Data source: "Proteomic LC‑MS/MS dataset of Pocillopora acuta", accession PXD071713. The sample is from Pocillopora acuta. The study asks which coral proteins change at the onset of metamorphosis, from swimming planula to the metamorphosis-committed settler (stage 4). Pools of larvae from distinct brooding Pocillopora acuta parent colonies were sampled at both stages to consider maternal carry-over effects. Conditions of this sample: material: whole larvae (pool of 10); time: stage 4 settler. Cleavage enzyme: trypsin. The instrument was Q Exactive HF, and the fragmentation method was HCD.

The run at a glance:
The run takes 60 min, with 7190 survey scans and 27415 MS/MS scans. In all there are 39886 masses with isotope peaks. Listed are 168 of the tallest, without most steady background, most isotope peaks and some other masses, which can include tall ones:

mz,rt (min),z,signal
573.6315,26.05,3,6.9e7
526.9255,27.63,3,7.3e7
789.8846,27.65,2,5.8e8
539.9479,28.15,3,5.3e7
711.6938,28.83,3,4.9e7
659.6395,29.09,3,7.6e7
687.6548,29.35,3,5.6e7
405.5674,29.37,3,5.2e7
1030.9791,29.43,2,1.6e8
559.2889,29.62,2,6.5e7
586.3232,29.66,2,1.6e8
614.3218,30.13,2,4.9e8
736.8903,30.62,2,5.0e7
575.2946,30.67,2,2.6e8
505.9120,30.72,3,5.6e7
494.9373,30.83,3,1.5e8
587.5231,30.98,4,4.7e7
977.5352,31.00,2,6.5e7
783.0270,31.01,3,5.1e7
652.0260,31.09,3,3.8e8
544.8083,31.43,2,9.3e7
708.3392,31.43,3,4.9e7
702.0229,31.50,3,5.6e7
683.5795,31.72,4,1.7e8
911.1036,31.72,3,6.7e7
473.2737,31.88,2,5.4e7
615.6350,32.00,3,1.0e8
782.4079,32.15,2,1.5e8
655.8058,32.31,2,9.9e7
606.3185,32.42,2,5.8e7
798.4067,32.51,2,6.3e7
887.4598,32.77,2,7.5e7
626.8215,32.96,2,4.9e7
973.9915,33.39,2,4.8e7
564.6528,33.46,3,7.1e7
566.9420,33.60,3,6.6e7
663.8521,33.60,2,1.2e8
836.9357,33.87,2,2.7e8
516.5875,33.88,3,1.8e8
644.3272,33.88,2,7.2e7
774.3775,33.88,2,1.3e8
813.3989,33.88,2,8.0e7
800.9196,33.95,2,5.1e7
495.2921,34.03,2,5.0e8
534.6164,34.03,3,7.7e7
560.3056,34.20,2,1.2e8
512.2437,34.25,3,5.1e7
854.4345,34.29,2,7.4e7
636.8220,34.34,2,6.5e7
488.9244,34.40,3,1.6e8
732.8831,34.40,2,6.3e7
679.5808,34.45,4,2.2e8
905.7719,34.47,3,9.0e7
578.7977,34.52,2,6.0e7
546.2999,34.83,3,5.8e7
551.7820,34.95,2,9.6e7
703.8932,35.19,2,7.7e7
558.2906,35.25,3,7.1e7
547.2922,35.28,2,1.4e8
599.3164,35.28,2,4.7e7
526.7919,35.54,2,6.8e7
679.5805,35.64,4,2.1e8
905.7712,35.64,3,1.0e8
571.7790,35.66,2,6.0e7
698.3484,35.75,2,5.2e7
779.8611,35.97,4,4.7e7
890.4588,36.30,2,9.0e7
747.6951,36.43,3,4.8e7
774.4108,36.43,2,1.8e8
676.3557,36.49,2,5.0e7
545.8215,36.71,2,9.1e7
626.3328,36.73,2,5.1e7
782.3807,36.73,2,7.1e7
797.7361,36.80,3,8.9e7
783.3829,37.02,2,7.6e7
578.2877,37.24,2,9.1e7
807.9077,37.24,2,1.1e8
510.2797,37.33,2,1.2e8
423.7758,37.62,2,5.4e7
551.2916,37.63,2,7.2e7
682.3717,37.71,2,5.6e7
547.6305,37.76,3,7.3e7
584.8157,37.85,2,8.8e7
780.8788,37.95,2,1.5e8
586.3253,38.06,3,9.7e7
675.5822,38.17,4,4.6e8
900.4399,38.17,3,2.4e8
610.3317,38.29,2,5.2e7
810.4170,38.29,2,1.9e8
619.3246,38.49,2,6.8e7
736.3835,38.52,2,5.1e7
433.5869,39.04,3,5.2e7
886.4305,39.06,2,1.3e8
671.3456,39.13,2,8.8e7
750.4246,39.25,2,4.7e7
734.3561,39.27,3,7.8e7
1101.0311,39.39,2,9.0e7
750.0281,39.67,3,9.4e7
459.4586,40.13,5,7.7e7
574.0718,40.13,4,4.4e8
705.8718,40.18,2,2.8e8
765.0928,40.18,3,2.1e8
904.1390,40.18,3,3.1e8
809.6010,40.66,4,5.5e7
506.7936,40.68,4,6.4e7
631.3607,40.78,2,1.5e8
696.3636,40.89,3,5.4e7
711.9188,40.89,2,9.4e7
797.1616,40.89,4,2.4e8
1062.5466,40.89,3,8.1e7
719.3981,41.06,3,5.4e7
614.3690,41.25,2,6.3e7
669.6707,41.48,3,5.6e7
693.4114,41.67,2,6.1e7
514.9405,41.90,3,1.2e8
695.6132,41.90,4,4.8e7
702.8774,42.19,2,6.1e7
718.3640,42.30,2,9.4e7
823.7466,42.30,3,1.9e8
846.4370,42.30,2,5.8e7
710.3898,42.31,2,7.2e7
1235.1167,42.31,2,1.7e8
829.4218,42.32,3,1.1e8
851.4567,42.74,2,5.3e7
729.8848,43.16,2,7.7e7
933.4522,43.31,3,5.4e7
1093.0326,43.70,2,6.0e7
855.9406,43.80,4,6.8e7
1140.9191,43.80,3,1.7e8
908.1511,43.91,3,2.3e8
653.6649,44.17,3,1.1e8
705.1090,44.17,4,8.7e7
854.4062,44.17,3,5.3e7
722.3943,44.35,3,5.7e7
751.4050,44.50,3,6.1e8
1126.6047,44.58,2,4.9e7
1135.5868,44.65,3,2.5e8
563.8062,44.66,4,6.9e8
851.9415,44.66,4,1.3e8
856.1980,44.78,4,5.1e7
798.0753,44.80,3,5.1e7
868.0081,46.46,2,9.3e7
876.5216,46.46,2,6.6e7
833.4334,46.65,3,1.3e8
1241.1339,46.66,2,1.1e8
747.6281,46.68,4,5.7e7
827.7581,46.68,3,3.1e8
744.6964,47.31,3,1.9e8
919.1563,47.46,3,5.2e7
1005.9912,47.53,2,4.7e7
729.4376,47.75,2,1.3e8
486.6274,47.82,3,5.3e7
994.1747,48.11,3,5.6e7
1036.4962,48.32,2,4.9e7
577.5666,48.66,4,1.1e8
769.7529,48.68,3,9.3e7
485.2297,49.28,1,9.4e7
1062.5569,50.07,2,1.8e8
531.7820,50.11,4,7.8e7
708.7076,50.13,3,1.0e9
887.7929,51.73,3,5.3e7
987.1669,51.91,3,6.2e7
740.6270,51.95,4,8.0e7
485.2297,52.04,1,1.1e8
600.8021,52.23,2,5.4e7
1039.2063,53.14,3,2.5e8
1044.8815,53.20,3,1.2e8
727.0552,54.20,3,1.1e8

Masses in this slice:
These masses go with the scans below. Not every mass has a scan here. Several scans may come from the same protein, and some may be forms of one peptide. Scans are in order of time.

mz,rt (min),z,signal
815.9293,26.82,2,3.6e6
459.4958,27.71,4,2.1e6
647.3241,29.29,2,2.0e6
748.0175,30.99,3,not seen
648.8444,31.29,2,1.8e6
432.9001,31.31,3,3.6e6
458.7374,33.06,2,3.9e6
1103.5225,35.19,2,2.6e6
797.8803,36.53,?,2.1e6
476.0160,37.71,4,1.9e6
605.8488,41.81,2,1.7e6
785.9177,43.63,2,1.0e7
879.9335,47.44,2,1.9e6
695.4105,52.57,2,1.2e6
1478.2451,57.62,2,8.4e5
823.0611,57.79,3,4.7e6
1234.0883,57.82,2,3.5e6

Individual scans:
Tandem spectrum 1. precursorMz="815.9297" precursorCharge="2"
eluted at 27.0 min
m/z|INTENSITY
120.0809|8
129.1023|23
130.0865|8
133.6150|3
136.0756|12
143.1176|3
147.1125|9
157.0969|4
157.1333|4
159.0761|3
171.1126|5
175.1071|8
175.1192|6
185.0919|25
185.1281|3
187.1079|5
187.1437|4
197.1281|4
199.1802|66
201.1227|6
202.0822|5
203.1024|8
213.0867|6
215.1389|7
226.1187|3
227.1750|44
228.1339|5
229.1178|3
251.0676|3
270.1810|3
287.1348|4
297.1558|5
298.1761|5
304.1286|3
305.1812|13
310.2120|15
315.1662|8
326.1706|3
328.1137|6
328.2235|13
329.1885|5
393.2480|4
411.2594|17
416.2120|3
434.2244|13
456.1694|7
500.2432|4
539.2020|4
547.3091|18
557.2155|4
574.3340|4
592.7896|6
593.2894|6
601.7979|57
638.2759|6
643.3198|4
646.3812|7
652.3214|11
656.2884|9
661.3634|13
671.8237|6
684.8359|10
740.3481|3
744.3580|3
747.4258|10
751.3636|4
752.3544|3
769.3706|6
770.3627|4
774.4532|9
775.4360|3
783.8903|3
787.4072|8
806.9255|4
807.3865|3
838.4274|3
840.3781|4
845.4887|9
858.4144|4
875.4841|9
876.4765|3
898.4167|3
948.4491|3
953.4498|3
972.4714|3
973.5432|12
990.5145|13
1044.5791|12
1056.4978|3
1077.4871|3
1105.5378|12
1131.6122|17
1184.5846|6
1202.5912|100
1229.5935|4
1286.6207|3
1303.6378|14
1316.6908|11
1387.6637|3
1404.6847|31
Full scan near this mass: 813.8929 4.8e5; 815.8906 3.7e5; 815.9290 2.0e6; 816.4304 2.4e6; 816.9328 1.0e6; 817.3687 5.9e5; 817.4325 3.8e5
Ranking:
  LITTPDDQTVIEGTK (99%)
Peak annotations: 1202.5912 -> y11; 199.1802 -> a2; 601.7979 -> y11^2+; 227.1750 -> b2; 1404.6847 -> y13; 185.0919 -> internal PD-CO; 129.1023 -> y1-H2O; 547.3091 -> y5; 411.2594 -> b4-H2O; 310.2120 -> b3-H2O; 1303.6378 -> y12; 305.1812 -> y3; 434.2244 -> y4; 990.5145 -> y9; 328.2235 -> b3; 1105.5378 -> y10; 652.3214 -> y12^2+; 747.4258 -> y7; 147.1125 -> y1; 656.2884 -> internal PDDQTV; 875.4841 -> y8; 130.0865 -> y1-NH3; 203.1024 -> internal TT; 175.1071 -> internal TT-CO; 646.3812 -> y6; 215.1389 -> internal IT; 456.1694 -> internal PDDQ; 593.2894 -> y11-NH3^2+; 1184.5846 -> y11-H2O; 213.0867 -> internal PD; 201.1227 -> internal TV; 328.1137 -> internal PDD; 592.7896 -> y11-H2O^2+; 643.3198 -> y12-H2O^2+; 806.9255 -> prec-H2O^2+; 187.1437 -> internal IT-CO; 197.1281 -> internal IT-H2O; 416.2120 -> y4-H2O; 1387.6637 -> y13-NH3; 159.0761 -> internal GT; 1286.6207 -> y12-NH3
Likely also present: NSLNASAQAISGTGALR (2+, m/z 815.93): 175.1192 -> y1; 202.0822 -> b2; 315.1662 -> b3; 500.2432 -> b5; 574.3340 -> y6; 661.3634 -> y7; 845.4887 -> y9; 973.5432 -> y10; 1044.5791 -> y11; 1131.6122 -> y12; 1316.6908 -> y14

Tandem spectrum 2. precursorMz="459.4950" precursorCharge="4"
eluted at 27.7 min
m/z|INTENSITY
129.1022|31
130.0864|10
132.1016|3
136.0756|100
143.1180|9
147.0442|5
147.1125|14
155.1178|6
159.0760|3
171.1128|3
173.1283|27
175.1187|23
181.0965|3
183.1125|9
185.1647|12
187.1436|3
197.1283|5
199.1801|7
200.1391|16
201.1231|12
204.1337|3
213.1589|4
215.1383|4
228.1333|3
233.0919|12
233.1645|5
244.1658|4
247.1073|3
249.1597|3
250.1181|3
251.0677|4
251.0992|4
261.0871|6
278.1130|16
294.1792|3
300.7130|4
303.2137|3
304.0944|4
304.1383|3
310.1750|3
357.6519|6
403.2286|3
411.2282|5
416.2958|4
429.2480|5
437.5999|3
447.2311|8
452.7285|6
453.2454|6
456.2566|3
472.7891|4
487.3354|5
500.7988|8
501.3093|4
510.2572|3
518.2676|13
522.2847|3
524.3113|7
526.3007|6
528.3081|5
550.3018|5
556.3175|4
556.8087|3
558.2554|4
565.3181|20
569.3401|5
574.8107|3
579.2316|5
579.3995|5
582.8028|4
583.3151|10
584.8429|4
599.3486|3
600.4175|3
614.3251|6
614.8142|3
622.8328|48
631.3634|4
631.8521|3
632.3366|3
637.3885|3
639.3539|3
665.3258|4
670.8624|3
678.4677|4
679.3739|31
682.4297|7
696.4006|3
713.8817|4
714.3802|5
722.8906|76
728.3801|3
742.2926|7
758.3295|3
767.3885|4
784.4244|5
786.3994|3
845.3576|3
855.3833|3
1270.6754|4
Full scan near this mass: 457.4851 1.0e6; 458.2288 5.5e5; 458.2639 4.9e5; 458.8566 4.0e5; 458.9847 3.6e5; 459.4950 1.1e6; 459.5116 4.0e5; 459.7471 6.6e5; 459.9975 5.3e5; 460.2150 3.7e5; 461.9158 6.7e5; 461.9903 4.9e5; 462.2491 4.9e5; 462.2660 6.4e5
Ranking:
  YNISLDEERDLALKR (99%)
Peak annotations: 136.0756 -> immonium Y; 722.8906 -> y12^2+; 622.8328 -> y10^2+; 679.3739 -> y11^2+; 173.1283 -> internal IS-CO; 175.1187 -> y1; 565.3181 -> y9^2+; 200.1391 -> y3-NH3^2+; 278.1130 -> b2; 201.1231 -> internal IS; 183.1125 -> internal IS-H2O; 500.7988 -> y8^2+; 614.3251 -> y10-NH3^2+; 261.0871 -> b2-NH3; 714.3802 -> y12-NH3^2+; 487.3354 -> y4; 556.3175 -> y9-H2O^2+; 416.2958 -> y3; 713.8817 -> y12-H2O^2+; 300.7130 -> y5^2+; 556.8087 -> y9-NH3^2+; 250.1181 -> a2; 228.1333 -> internal NI; 670.8624 -> y11-NH3^2+; 600.4175 -> y5; 303.2137 -> y2; 456.2566 -> internal RDLA
Likely also present: FRDC[Carbamidomethyl]YLITYK (3+, m/z 460.23): 147.1125 -> y1; 310.1750 -> y2; 524.3113 -> y4; 579.2316 -> b4; 637.3885 -> y5; 742.2926 -> b5; 855.3833 -> b6

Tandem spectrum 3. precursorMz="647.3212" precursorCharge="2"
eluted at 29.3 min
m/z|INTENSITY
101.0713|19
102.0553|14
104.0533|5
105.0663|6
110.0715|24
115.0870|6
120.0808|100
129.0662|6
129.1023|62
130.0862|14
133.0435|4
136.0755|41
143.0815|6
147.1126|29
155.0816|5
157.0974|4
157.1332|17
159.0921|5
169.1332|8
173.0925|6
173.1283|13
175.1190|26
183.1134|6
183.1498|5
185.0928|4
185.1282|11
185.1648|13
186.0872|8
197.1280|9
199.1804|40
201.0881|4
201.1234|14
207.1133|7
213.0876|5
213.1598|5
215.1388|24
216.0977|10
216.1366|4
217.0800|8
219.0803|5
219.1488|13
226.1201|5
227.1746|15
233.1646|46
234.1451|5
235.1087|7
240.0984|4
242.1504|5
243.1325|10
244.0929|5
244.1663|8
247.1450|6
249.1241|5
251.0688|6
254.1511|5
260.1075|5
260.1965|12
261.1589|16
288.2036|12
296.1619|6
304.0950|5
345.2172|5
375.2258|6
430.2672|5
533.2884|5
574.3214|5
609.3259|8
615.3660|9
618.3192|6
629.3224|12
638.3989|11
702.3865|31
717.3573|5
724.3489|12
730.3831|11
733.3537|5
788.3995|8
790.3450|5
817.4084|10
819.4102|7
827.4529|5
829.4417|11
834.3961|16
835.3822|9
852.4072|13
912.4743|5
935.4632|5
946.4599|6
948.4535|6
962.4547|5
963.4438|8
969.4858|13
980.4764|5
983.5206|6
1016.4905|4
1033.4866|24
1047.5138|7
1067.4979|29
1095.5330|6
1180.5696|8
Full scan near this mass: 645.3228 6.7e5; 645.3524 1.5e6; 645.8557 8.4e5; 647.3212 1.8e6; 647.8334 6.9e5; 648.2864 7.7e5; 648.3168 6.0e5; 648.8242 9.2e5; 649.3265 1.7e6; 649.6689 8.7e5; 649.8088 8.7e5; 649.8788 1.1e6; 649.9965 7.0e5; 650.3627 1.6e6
Ranking:
  IFSEDPLM[Oxidation]TPK (99%)
Peak annotations: 120.0808 -> immonium F; 129.1023 -> y1-H2O; 233.1646 -> a2; 702.3865 -> y6; 147.1126 -> y1; 1033.4866 -> y9; 261.1589 -> b2; 102.0553 -> immonium E; 130.0862 -> y1-NH3; 969.4858 -> y9-CH4SO; 817.4084 -> y7; 1180.5696 -> y10; 244.1663 -> y2; 946.4599 -> y8; 345.2172 -> y3; 104.0533 -> immonium M
Likely also present: LLSQQDSFDLK (2+, m/z 647.34): 227.1746 -> b2; 260.1965 -> y2; 375.2258 -> y3; 609.3259 -> y5; 724.3489 -> y6; 852.4072 -> y7; 980.4764 -> y8; 1067.4979 -> y9

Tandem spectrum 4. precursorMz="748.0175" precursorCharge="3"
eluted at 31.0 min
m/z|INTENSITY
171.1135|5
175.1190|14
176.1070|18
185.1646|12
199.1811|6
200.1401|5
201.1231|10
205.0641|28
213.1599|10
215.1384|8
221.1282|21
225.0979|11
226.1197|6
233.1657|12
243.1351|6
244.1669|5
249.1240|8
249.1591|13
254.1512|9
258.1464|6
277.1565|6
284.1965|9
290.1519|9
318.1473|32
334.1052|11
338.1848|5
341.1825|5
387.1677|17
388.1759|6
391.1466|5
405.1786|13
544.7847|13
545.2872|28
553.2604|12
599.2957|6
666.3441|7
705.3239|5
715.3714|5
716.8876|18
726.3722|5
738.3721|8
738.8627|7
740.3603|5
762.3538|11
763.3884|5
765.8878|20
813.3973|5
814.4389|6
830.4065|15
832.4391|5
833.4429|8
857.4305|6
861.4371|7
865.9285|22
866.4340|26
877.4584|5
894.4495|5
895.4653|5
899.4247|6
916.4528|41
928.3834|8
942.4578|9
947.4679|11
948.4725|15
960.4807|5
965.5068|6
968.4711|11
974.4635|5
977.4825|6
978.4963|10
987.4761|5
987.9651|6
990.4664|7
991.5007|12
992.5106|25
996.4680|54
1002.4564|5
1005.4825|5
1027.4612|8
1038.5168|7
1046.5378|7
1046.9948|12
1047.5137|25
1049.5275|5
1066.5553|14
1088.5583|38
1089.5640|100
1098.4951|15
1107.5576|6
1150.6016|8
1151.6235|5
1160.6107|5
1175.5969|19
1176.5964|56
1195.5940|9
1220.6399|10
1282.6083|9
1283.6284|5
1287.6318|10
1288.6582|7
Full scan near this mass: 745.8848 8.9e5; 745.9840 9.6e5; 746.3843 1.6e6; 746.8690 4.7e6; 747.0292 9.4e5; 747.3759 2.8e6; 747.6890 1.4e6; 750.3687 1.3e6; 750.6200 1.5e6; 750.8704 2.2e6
Ranking:
  FTC[Carbamidomethyl]TAESRPTVEVYNFYR as its M+2 isotope (99%)
Peak annotations: 996.4680 -> y16^2+; 916.4528 -> y15^2+; 866.4340 -> y14^2+ iso1; 865.9285 -> y14^2+; 221.1282 -> a2; 765.8878 -> y12^2+; 830.4065 -> y13^2+; 175.1190 -> y1; 1046.9948 -> y17^2+; 762.3538 -> y5; 1287.6318 -> y10; 249.1240 -> b2; 861.4371 -> y6; 990.4664 -> y7; 987.9651 -> y16-NH3^2+; 599.2957 -> y4; 338.1848 -> y2; 987.4761 -> y16-H2O^2+; 391.1466 -> b3-H2O

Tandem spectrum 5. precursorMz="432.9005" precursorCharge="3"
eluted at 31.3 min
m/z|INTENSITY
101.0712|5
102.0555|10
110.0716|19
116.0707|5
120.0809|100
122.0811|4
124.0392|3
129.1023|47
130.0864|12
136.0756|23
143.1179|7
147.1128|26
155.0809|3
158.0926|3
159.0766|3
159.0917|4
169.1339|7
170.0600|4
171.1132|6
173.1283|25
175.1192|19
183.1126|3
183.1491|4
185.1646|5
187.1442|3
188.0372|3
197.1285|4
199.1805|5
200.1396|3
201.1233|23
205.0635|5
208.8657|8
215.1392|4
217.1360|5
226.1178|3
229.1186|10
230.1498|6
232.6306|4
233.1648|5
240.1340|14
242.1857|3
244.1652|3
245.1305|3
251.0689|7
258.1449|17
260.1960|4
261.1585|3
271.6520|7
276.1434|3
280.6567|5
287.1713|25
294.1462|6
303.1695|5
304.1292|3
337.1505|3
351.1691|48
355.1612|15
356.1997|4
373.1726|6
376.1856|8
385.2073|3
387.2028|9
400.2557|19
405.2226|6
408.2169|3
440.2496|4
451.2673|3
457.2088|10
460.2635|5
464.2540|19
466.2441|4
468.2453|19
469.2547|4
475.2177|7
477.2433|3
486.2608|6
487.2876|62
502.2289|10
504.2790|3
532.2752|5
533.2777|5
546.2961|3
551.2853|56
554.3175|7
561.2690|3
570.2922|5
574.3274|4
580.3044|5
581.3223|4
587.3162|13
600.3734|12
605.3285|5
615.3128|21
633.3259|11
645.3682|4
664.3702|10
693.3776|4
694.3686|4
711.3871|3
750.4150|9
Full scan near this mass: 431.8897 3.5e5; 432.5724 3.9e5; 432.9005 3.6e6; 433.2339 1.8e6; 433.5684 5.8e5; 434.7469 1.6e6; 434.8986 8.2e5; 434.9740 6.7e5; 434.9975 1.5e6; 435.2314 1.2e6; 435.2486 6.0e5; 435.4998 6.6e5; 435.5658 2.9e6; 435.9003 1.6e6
Ranking:
  EKDLFLSLGM[Oxidation]K (99%)
Peak annotations: 120.0809 -> immonium F; 487.2876 -> y5-CH4SO; 551.2853 -> y5; 351.1691 -> y3; 129.1023 -> y1-H2O; 147.1128 -> y1; 173.1283 -> internal LS-CO; 287.1713 -> y3-CH4SO; 201.1233 -> internal LS; 615.3128 -> b5-H2O; 468.2453 -> b4-H2O; 464.2540 -> y4; 400.2557 -> y4-CH4SO; 258.1449 -> b2; 355.1612 -> b3-H2O; 240.1340 -> b2-H2O; 130.0864 -> y1-NH3; 600.3734 -> y6-CH4SO; 633.3259 -> b5; 664.3702 -> y6; 229.1186 -> internal DL; 102.0555 -> a1; 376.1856 -> internal DLF; 143.1179 -> internal LG-CO; 230.1498 -> a2; 373.1726 -> b3; 171.1132 -> internal LG; 294.1462 -> y2; 486.2608 -> b4; 233.1648 -> internal LF-CO; 605.3285 -> a5; 205.0635 -> internal GM[Oxidation]; 533.2777 -> y5-H2O; 232.6306 -> y4^2+; 183.1126 -> internal LS-H2O; 261.1585 -> internal LF; 504.2790 -> internal KDLF; 408.2169 -> b7-H2O^2+; 276.1434 -> y5^2+

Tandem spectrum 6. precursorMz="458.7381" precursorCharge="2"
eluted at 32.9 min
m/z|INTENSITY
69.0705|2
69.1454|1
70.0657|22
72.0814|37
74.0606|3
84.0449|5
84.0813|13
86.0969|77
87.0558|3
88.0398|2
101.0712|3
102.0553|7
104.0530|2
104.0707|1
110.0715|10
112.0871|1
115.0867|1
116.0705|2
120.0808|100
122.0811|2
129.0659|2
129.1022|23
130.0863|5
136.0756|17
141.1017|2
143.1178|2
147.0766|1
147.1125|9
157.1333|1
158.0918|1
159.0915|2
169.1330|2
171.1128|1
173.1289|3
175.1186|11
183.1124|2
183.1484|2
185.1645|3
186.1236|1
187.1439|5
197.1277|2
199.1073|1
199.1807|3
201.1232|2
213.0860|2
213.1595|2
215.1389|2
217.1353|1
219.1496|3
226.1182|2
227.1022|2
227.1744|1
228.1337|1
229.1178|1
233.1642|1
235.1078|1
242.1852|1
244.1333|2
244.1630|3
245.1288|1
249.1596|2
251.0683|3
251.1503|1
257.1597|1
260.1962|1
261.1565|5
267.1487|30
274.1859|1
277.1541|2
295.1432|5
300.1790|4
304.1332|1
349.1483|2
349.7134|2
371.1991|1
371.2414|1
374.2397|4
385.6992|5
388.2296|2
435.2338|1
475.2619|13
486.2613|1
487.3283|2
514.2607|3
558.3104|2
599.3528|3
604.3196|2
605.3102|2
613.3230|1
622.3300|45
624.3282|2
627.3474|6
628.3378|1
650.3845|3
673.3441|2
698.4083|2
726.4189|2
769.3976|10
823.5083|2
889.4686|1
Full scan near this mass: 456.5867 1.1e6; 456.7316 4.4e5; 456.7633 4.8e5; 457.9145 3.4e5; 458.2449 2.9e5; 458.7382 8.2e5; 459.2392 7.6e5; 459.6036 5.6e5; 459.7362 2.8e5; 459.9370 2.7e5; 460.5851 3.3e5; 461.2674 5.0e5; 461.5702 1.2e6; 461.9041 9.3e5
Ranking:
  FFFSNVR (99%)
Peak annotations: 120.0808 -> immonium F; 622.3300 -> y5; 72.0814 -> immonium V; 267.1487 -> a2; 475.2619 -> y4; 175.1186 -> y1; 769.3976 -> y6; 295.1432 -> b2; 87.0558 -> immonium N; 388.2296 -> y3; 604.3196 -> y5-H2O; 349.1483 -> internal FSN; 257.1597 -> y2-NH3; 235.1078 -> internal FS; 158.0918 -> y1-NH3; 371.1991 -> y3-NH3; 274.1859 -> y2; 112.0871 -> immonium R-NH3

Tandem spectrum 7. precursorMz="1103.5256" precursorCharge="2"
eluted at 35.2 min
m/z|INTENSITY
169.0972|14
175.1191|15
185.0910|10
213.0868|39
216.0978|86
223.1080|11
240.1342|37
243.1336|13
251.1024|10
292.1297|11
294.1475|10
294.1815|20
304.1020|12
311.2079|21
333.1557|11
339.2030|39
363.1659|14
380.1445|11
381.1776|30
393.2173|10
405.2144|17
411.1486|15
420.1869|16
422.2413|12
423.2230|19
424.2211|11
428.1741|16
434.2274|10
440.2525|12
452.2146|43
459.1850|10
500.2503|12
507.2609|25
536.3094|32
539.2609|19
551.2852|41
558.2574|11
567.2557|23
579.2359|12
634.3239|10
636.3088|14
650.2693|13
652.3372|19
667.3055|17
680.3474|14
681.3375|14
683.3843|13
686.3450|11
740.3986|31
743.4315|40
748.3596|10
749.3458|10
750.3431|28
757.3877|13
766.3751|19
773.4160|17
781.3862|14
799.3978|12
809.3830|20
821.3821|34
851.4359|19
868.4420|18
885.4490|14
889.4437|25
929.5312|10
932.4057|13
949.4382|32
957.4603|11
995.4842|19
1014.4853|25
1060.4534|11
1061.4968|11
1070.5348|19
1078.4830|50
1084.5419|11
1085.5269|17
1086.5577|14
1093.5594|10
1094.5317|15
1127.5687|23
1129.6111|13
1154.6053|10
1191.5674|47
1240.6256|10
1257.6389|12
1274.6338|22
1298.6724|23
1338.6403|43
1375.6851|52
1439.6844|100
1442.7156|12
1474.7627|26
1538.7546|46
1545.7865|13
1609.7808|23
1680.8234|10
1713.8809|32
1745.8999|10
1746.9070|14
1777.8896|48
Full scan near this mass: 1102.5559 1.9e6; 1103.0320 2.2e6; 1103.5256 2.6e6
Ranking:
  TNPDPAAVTFLEQANEGGM[Oxidation]VK as its M+1 isotope (90%)
Peak annotations: 1439.6844 -> y13; 216.0978 -> b2; 1375.6851 -> y13-CH4SO; 1078.4830 -> y10; 1777.8896 -> y17; 1191.5674 -> y11; 1538.7546 -> y14; 452.2146 -> internal PDPAA; 1338.6403 -> y12; 551.2852 -> internal PDPAAV; 339.2030 -> internal PAAV; 213.0868 -> internal PD; 240.1342 -> internal PAA; 821.3821 -> y8; 949.4382 -> y9; 1713.8809 -> y17-CH4SO; 381.1776 -> internal PDPA; 750.3431 -> y7; 1474.7627 -> y14-CH4SO; 507.2609 -> y5; 889.4437 -> y17^2+; 1014.4853 -> b10; 1609.7808 -> y15; 1127.5687 -> b11; 1274.6338 -> y12-CH4SO; 995.4842 -> y19^2+; 766.3751 -> b8; 667.3055 -> b7; 428.1741 -> b4; 411.1486 -> b4-NH3; 636.3088 -> y6; 885.4490 -> y9-CH4SO; 169.0972 -> internal PA; 243.1336 -> internal LE; 757.3877 -> y8-CH4SO; 932.4057 -> y9-NH3; 1545.7865 -> y15-CH4SO; 650.2693 -> b7-NH3; 440.2525 -> internal PAAVT; 579.2359 -> b6-NH3; 686.3450 -> y7-CH4SO; 748.3596 -> b8-H2O; 185.0910 -> internal PD-CO; 749.3458 -> b8-NH3; 393.2173 -> y3; 1680.8234 -> y16

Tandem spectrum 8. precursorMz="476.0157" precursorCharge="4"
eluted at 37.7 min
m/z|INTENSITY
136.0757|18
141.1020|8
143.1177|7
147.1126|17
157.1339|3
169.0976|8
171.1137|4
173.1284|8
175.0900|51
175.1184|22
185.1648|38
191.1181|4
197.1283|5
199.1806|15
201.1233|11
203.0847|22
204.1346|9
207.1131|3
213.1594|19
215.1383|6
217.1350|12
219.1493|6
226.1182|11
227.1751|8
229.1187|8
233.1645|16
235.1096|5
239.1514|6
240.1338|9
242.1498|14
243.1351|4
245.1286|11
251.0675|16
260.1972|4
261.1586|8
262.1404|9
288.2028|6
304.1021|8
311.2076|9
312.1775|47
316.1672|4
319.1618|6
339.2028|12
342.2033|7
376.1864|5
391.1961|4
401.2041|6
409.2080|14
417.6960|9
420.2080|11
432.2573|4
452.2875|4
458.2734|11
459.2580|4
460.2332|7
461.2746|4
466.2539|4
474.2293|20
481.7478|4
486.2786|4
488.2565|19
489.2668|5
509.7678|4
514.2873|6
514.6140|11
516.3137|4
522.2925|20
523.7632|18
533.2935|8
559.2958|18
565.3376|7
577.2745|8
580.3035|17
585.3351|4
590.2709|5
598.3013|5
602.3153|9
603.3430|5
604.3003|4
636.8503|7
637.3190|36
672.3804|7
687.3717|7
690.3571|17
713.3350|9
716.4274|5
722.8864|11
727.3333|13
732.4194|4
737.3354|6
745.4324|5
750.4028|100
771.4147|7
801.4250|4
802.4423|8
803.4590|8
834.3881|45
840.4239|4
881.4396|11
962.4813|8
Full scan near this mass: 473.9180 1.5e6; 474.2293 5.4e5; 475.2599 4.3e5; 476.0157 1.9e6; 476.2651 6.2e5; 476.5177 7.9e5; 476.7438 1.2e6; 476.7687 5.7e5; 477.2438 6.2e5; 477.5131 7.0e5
Ranking:
  IVFPAGILQKPFYDHR (99%)
Peak annotations: 312.1775 -> y2; 834.3881 -> y6; 185.1648 -> a2; 175.1184 -> y1; 213.1594 -> b2; 136.0757 -> immonium Y; 242.1498 -> internal AGI; 339.2028 -> internal PAGI; 722.8864 -> y12^2+; 514.6140 -> y13^3+; 226.1182 -> internal PAG; 417.6960 -> y6^2+; 602.3153 -> y9^2+; 962.4813 -> y7; 687.3717 -> y11^2+; 771.4147 -> y13^2+; 737.3354 -> y5; 590.2709 -> y4; 452.2875 -> internal PAGIL; 585.3351 -> b6; 481.7478 -> y7^2+; 316.1672 -> internal FPA

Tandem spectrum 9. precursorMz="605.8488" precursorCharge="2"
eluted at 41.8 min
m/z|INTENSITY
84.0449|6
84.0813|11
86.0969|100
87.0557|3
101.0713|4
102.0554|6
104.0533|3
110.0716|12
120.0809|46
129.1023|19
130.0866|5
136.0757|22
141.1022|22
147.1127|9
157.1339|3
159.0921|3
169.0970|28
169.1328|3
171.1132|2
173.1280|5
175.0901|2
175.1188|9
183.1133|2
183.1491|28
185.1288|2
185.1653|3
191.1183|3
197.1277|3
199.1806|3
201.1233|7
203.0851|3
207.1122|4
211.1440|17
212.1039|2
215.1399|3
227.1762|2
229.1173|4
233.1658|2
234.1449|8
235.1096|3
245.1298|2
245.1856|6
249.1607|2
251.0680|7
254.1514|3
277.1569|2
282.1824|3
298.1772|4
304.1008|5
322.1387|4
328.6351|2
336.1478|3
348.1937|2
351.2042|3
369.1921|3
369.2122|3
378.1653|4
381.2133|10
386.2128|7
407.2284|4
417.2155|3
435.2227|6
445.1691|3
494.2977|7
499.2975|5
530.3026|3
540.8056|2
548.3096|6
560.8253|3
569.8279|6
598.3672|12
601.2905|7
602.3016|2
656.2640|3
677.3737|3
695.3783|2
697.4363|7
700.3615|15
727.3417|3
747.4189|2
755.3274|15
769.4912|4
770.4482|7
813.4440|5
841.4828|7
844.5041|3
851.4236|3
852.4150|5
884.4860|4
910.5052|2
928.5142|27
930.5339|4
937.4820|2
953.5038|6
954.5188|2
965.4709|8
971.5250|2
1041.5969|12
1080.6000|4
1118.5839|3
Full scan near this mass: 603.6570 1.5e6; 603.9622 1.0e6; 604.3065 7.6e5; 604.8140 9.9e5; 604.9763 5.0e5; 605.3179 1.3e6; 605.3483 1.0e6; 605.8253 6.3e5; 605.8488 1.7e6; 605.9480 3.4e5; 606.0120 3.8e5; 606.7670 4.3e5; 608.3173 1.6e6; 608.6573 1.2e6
Ranking:
  APLSAYLLFSK as its M+1 isotope (99%)
Peak annotations: 86.0969 -> immonium L/I; 120.0809 -> immonium F; 169.0970 -> b2; 183.1491 -> internal PL-CO; 928.5142 -> y8; 141.1022 -> a2; 136.0757 -> immonium Y; 129.1023 -> y1-H2O; 211.1440 -> internal PL; 1041.5969 -> y9; 84.0813 -> immonium K-NH3; 381.2133 -> y3; 147.1127 -> y1; 234.1449 -> y2; 201.1233 -> internal LS; 841.4828 -> y7; 770.4482 -> y6; 494.2977 -> y4; 435.2227 -> internal LSAY; 569.8279 -> y10^2+; 130.0866 -> y1-NH3; 173.1280 -> internal LS-CO; 207.1122 -> internal AY-CO; 298.1772 -> internal PLS; 322.1387 -> internal SAY; 199.1806 -> internal LL-CO; 282.1824 -> b3; 560.8253 -> y10-H2O^2+; 351.2042 -> b4-H2O; 235.1096 -> internal AY; 369.2122 -> b4; 277.1569 -> internal YL; 227.1762 -> internal LL; 183.1133 -> internal LS-H2O; 249.1607 -> internal YL-CO; 348.1937 -> internal AYL; 910.5052 -> y8-H2O

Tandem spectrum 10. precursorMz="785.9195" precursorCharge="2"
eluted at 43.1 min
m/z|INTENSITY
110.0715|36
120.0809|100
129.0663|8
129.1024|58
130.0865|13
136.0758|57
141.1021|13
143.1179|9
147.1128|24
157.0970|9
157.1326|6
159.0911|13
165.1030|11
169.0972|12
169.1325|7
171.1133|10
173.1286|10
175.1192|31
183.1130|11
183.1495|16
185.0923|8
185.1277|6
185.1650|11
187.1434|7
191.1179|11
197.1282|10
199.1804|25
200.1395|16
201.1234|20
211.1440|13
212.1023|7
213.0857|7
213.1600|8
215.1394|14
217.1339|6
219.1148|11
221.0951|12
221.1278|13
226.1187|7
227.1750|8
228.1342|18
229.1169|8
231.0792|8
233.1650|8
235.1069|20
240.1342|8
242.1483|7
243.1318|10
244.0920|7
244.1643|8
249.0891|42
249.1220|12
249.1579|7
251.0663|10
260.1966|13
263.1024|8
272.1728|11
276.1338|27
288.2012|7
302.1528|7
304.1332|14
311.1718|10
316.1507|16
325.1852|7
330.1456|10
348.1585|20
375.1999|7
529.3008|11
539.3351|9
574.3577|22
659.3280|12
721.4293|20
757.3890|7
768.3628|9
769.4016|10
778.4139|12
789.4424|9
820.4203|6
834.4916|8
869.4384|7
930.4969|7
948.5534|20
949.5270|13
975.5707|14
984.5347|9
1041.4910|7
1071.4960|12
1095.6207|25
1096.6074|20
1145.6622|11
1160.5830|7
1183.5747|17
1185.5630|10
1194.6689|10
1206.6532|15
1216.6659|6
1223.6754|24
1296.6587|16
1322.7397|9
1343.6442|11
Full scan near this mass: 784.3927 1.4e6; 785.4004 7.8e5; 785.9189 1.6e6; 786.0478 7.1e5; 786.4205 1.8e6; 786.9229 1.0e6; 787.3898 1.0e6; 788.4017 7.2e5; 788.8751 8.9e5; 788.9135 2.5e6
Ranking:
  M[Oxidation]TVQFNLFGGTVLK (99%)
Peak annotations: 120.0809 -> immonium F; 129.1024 -> y1-H2O; 249.0891 -> b2; 1095.6207 -> y10; 1223.6754 -> y11; 147.1128 -> y1; 574.3577 -> y6; 348.1585 -> b3; 948.5534 -> y9; 721.4293 -> y7; 1206.6532 -> y11-NH3; 260.1966 -> y2; 130.0865 -> y1-NH3; 221.0951 -> a2; 330.1456 -> b3-H2O; 1322.7397 -> y12; 231.0792 -> b2-H2O; 185.0923 -> b2-CH4SO; 375.1999 -> internal VQF

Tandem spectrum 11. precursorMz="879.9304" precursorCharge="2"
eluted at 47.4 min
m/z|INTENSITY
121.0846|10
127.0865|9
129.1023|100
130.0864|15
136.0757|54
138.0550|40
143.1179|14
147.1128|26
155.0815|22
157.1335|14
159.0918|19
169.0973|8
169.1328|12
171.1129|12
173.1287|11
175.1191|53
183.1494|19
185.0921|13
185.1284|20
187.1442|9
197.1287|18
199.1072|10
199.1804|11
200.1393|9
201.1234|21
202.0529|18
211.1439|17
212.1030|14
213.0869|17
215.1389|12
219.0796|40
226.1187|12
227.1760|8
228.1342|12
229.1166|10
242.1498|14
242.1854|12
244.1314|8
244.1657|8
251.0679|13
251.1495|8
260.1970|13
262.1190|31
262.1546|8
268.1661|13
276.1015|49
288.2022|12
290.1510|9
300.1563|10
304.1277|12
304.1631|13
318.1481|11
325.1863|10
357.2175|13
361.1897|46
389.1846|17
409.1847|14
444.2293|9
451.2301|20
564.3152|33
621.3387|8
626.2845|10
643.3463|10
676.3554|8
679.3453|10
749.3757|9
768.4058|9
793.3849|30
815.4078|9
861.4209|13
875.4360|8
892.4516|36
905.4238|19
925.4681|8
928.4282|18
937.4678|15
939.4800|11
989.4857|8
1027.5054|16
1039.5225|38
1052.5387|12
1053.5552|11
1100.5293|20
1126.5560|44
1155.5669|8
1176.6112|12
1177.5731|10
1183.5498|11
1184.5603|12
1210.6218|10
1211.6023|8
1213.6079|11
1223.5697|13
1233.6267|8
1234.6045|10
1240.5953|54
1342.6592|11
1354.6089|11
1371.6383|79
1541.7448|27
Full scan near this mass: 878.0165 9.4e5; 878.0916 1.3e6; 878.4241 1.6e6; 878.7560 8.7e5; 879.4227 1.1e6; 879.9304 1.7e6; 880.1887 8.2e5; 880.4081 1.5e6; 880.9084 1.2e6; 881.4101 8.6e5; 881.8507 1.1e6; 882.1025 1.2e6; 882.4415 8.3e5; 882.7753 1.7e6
Ranking:
  ALMTEIYNFEESLAK (90%)
Peak annotations: 129.1023 -> y1-H2O; 136.0757 -> immonium Y; 1541.7448 -> b13; 147.1128 -> y1; 201.1234 -> y2-NH3; 185.1284 -> b2; 1100.5293 -> y9; 937.4678 -> y8; 130.0864 -> y1-NH3; 157.1335 -> a2; 1213.6079 -> y10; 1342.6592 -> y11; 200.1393 -> y2-H2O; 676.3554 -> y6

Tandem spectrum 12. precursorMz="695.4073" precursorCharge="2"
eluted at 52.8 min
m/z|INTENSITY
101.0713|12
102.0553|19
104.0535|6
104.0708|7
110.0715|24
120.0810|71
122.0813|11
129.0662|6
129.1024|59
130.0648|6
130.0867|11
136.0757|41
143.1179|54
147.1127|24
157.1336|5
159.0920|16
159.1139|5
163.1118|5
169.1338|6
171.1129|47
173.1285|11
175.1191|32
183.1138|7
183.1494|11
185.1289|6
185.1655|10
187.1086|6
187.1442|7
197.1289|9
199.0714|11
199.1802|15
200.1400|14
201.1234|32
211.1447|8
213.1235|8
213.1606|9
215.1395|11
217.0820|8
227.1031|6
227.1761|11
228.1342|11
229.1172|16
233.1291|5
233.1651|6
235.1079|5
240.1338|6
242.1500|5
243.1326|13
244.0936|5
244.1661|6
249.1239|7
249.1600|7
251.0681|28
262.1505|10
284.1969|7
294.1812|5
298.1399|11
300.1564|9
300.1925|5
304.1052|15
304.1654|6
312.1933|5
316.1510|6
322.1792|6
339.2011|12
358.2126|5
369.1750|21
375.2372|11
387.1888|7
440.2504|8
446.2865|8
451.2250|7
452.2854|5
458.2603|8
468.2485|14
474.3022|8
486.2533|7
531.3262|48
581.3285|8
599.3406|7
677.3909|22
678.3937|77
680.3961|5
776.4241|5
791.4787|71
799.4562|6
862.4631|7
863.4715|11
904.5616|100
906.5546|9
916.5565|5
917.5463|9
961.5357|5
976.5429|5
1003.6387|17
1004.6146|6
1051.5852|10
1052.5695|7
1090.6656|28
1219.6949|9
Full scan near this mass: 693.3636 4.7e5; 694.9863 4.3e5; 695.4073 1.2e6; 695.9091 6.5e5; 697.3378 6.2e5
Ranking:
  GLESVLLFGVLSR (99%)
Peak annotations: 904.5616 -> y8; 678.3937 -> y6; 791.4787 -> y7; 120.0810 -> immonium F; 143.1179 -> a2; 531.3262 -> y5; 171.1129 -> b2; 201.1234 -> internal LS; 175.1191 -> y1; 1090.6656 -> y10; 369.1750 -> b4-H2O; 102.0553 -> immonium E; 1003.6387 -> y9; 199.1802 -> internal LL-CO; 468.2485 -> b5-H2O; 243.1326 -> internal LE; 173.1285 -> internal LS-CO; 375.2372 -> y3; 227.1761 -> internal LL; 298.1399 -> internal ESV-H2O; 215.1395 -> internal LE-CO; 199.0714 -> internal ES-H2O; 185.1655 -> internal VL-CO; 262.1505 -> y2; 300.1564 -> b3; 1219.6949 -> y11; 213.1606 -> internal VL; 581.3285 -> b6-H2O; 474.3022 -> y4; 458.2603 -> a5; 217.0820 -> internal ES; 387.1888 -> b4; 599.3406 -> b6; 486.2533 -> b5; 183.1138 -> internal LS-H2O; 187.1086 -> internal SV; 316.1510 -> internal ESV; 304.1654 -> internal FGV; 159.1139 -> internal SV-CO; 358.2126 -> y3-NH3; 300.1925 -> internal SVL

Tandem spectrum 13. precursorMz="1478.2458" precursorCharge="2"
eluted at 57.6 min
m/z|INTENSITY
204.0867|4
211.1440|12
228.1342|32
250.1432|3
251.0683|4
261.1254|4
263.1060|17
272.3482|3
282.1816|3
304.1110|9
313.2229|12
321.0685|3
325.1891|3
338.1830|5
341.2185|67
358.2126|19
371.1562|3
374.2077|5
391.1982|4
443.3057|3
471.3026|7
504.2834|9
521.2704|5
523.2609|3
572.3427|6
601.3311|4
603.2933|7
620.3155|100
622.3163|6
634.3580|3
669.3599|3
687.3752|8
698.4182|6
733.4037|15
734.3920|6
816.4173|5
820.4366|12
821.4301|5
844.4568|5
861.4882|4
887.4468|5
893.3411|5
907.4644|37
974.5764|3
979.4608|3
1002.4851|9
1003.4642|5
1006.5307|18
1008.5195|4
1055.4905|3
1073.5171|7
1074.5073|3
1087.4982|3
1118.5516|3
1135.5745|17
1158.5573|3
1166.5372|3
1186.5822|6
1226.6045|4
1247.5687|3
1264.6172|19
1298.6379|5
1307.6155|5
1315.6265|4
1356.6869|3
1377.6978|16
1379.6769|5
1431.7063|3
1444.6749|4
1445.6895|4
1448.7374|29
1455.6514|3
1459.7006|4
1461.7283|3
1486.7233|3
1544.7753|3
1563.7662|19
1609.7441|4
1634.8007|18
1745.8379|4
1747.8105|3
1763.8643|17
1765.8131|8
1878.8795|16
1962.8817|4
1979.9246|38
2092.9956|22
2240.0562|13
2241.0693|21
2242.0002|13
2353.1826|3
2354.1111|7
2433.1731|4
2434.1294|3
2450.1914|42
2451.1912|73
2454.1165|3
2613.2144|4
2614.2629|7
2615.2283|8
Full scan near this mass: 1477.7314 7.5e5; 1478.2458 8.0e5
Ranking:
  NLLYPLFITDEADALEEVSSLPGQYR as its M+2 isotope (99%)
Peak annotations: 620.3155 -> y5; 2451.1912 -> y22 iso1; 341.2185 -> b3; 2450.1914 -> y22; 1979.9246 -> y18; 907.4644 -> y8; 228.1342 -> b2; 1448.7374 -> y13; 2092.9956 -> y19; 2241.0693 -> y20 iso1; 358.2126 -> internal PLF; 1563.7662 -> y14; 1264.6172 -> y11; 1634.8007 -> y15; 1006.5307 -> y9; 1135.5745 -> y10; 1763.8643 -> y16; 1377.6978 -> y12; 1878.8795 -> y17; 733.4037 -> y6; 2240.0562 -> y20; 313.2229 -> a3; 820.4366 -> y7; 211.1440 -> internal PL; 504.2834 -> b4; 687.3752 -> internal PLFITD; 603.2933 -> y5-NH3; 572.3427 -> internal PLFIT; 338.1830 -> y2; 1298.6379 -> y23-NH3^2+; 374.2077 -> internal LYP; 844.4568 -> b7-NH3; 601.3311 -> b5; 2433.1731 -> y22-NH3; 1745.8379 -> y16-H2O; 861.4882 -> b7; 261.1254 -> internal YP; 1962.8817 -> y18-NH3; 974.5764 -> b8; 523.2609 -> y4; 1431.7063 -> y13-NH3; 1118.5516 -> y10-NH3; 2353.1826 -> y21

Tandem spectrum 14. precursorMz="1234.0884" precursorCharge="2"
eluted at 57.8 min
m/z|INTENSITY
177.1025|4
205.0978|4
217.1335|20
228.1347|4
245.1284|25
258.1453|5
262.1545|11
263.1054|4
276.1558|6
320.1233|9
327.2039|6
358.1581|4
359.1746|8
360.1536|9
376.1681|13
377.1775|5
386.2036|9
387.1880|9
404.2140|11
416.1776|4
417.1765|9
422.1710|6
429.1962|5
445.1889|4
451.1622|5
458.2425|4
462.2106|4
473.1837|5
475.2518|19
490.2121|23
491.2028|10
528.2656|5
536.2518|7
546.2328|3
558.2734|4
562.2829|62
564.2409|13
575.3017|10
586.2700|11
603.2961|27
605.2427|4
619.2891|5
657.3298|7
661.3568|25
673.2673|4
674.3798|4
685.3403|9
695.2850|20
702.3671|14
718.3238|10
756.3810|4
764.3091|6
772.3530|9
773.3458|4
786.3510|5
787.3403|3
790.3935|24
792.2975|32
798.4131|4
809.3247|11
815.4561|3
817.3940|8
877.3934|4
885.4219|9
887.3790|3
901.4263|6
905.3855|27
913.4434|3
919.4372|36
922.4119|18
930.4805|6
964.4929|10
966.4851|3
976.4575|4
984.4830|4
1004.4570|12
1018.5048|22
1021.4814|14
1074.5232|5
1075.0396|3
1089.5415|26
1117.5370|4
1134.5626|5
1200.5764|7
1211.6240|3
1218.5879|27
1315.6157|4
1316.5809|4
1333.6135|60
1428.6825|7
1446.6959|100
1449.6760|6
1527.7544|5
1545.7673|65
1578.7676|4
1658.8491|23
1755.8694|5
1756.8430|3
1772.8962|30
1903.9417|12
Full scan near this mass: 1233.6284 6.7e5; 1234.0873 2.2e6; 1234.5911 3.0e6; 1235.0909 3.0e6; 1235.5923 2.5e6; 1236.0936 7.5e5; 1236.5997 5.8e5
Ranking:
  GFDPFMNLVLDEAVEEVSAQEK (99%)
Peak annotations: 1446.6959 -> y13; 1545.7673 -> y14; 562.2829 -> y5; 1333.6135 -> y12; 919.4372 -> y8; 792.2975 -> b7-NH3; 1772.8962 -> y16; 1218.5879 -> y11; 603.2961 -> internal PFMNL; 905.3855 -> b8-NH3; 1089.5415 -> y10; 245.1284 -> internal PF; 661.3568 -> y6; 790.3935 -> y7; 490.2121 -> internal PFMN; 1658.8491 -> y15; 1018.5048 -> y9; 695.2850 -> b6; 217.1335 -> internal PF-CO; 475.2518 -> y4; 922.4119 -> b8; 1021.4814 -> b9; 702.3671 -> internal PFMNLV; 376.1681 -> internal PFM; 564.2409 -> b5; 1004.4570 -> b9-NH3; 1903.9417 -> y17; 809.3247 -> b7; 404.2140 -> y3; 386.2036 -> y3-H2O; 417.1765 -> b4; 387.1880 -> y3-NH3; 360.1536 -> internal FDP; 320.1233 -> b3; 359.1746 -> internal MNL; 1428.6825 -> y13-H2O; 536.2518 -> a5; 1200.5764 -> y11-H2O; 276.1558 -> y2; 901.4263 -> y8-H2O; 327.2039 -> internal NLV; 1449.6760 -> b13; 1074.5232 -> y19^2+; 1755.8694 -> y16-NH3; 1134.5626 -> b10; 1527.7544 -> y14-H2O; 258.1453 -> y2-H2O; 429.1962 -> internal LDEA; 177.1025 -> a2; 228.1347 -> internal NL; 416.1776 -> internal SAQE; 358.1581 -> internal LDE; 205.0978 -> b2; 1316.5809 -> y12-NH3; 458.2425 -> internal MNLV; 1117.5370 -> b10-NH3; 546.2328 -> b5-H2O

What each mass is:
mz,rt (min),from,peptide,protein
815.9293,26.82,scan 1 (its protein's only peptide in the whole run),LITTPDDQTVIEGTK,Uncharacterized protein (A0AAU9WFD2) (rests on one peptide)
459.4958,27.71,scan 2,YNISLDEERDLALKR,acyl-CoA oxidase (A0A3M6T4C8)
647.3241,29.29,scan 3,IFSEDPLM[Oxidation]TPK,acyl-CoA oxidase (A0A3M6T4C8)
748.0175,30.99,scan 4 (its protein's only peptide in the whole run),FTC[Carbamidomethyl]TAESRPTVEVYNFYR as its M+2 isotope,Uncharacterized protein (A0AAU9WFD2) (rests on one peptide)
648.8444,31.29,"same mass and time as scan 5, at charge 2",EKDLFLSLGM[Oxidation]K,acyl-CoA oxidase (A0A3M6T4C8)
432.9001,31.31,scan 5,EKDLFLSLGM[Oxidation]K,acyl-CoA oxidase (A0A3M6T4C8)
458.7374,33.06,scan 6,FFFSNVR,acyl-CoA oxidase (A0A3M6T4C8)
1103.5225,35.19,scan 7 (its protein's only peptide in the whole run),TNPDPAAVTFLEQANEGGM[Oxidation]VK as its M+1 isotope,Cytochrome b561 domain-containing protein (A0AAU9XIE9) (rests on one peptide)
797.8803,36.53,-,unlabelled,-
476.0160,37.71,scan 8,IVFPAGILQKPFYDHR,Endothelin-converting enzyme 1 (A0A3M6U3X8)
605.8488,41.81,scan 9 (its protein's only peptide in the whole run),APLSAYLLFSK as its M+1 isotope,HMG box domain-containing protein (A0A3M6TG94) (rests on one peptide)
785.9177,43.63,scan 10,M[Oxidation]TVQFNLFGGTVLK,acyl-CoA oxidase (A0A3M6T4C8)
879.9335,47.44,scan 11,ALMTEIYNFEESLAK,Endothelin-converting enzyme 1 (A0A3M6U3X8)
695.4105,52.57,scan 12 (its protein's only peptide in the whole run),GLESVLLFGVLSR,porphobilinogen synthase (A0A3M6TSJ8) (rests on one peptide)
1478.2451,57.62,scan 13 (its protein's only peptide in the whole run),NLLYPLFITDEADALEEVSSLPGQYR as its M+2 isotope,porphobilinogen synthase (A0A3M6TSJ8) (rests on one peptide)
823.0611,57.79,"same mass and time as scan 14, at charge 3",GFDPFMNLVLDEAVEEVSAQEK,Small nuclear ribonucleoprotein G (A0A3M6TKN2)
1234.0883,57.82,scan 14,GFDPFMNLVLDEAVEEVSAQEK,Small nuclear ribonucleoprotein G (A0A3M6TKN2)

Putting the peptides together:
- Scans 1 and 4: 2 peptides of Uncharacterized protein (PMEA_00004703, A0AAU9WFD2, Pocillopora meandrina). These scans cover residues 482-496 and 1746-1763 of its 2632 residues.
- Scans 2, 3, 5, 6 and 10: 5 peptides of acyl-CoA oxidase (pdam_00021145, A0A3M6T4C8, Pocillopora damicornis). These scans cover residues 169-194, 234-247, 373-379 and 611-621 of its 760 residues.
- Scans 8 and 11: 2 peptides of Endothelin-converting enzyme 1 (pdam_00010992, A0A3M6U3X8, Pocillopora damicornis). These scans cover residues 276-290 and 552-567 of its 748 residues.
- Scans 12 and 13: 2 peptides of porphobilinogen synthase (pdam_00015997, A0A3M6TSJ8, Pocillopora damicornis). These scans cover residues 30-55 and 72-84 of its 214 residues.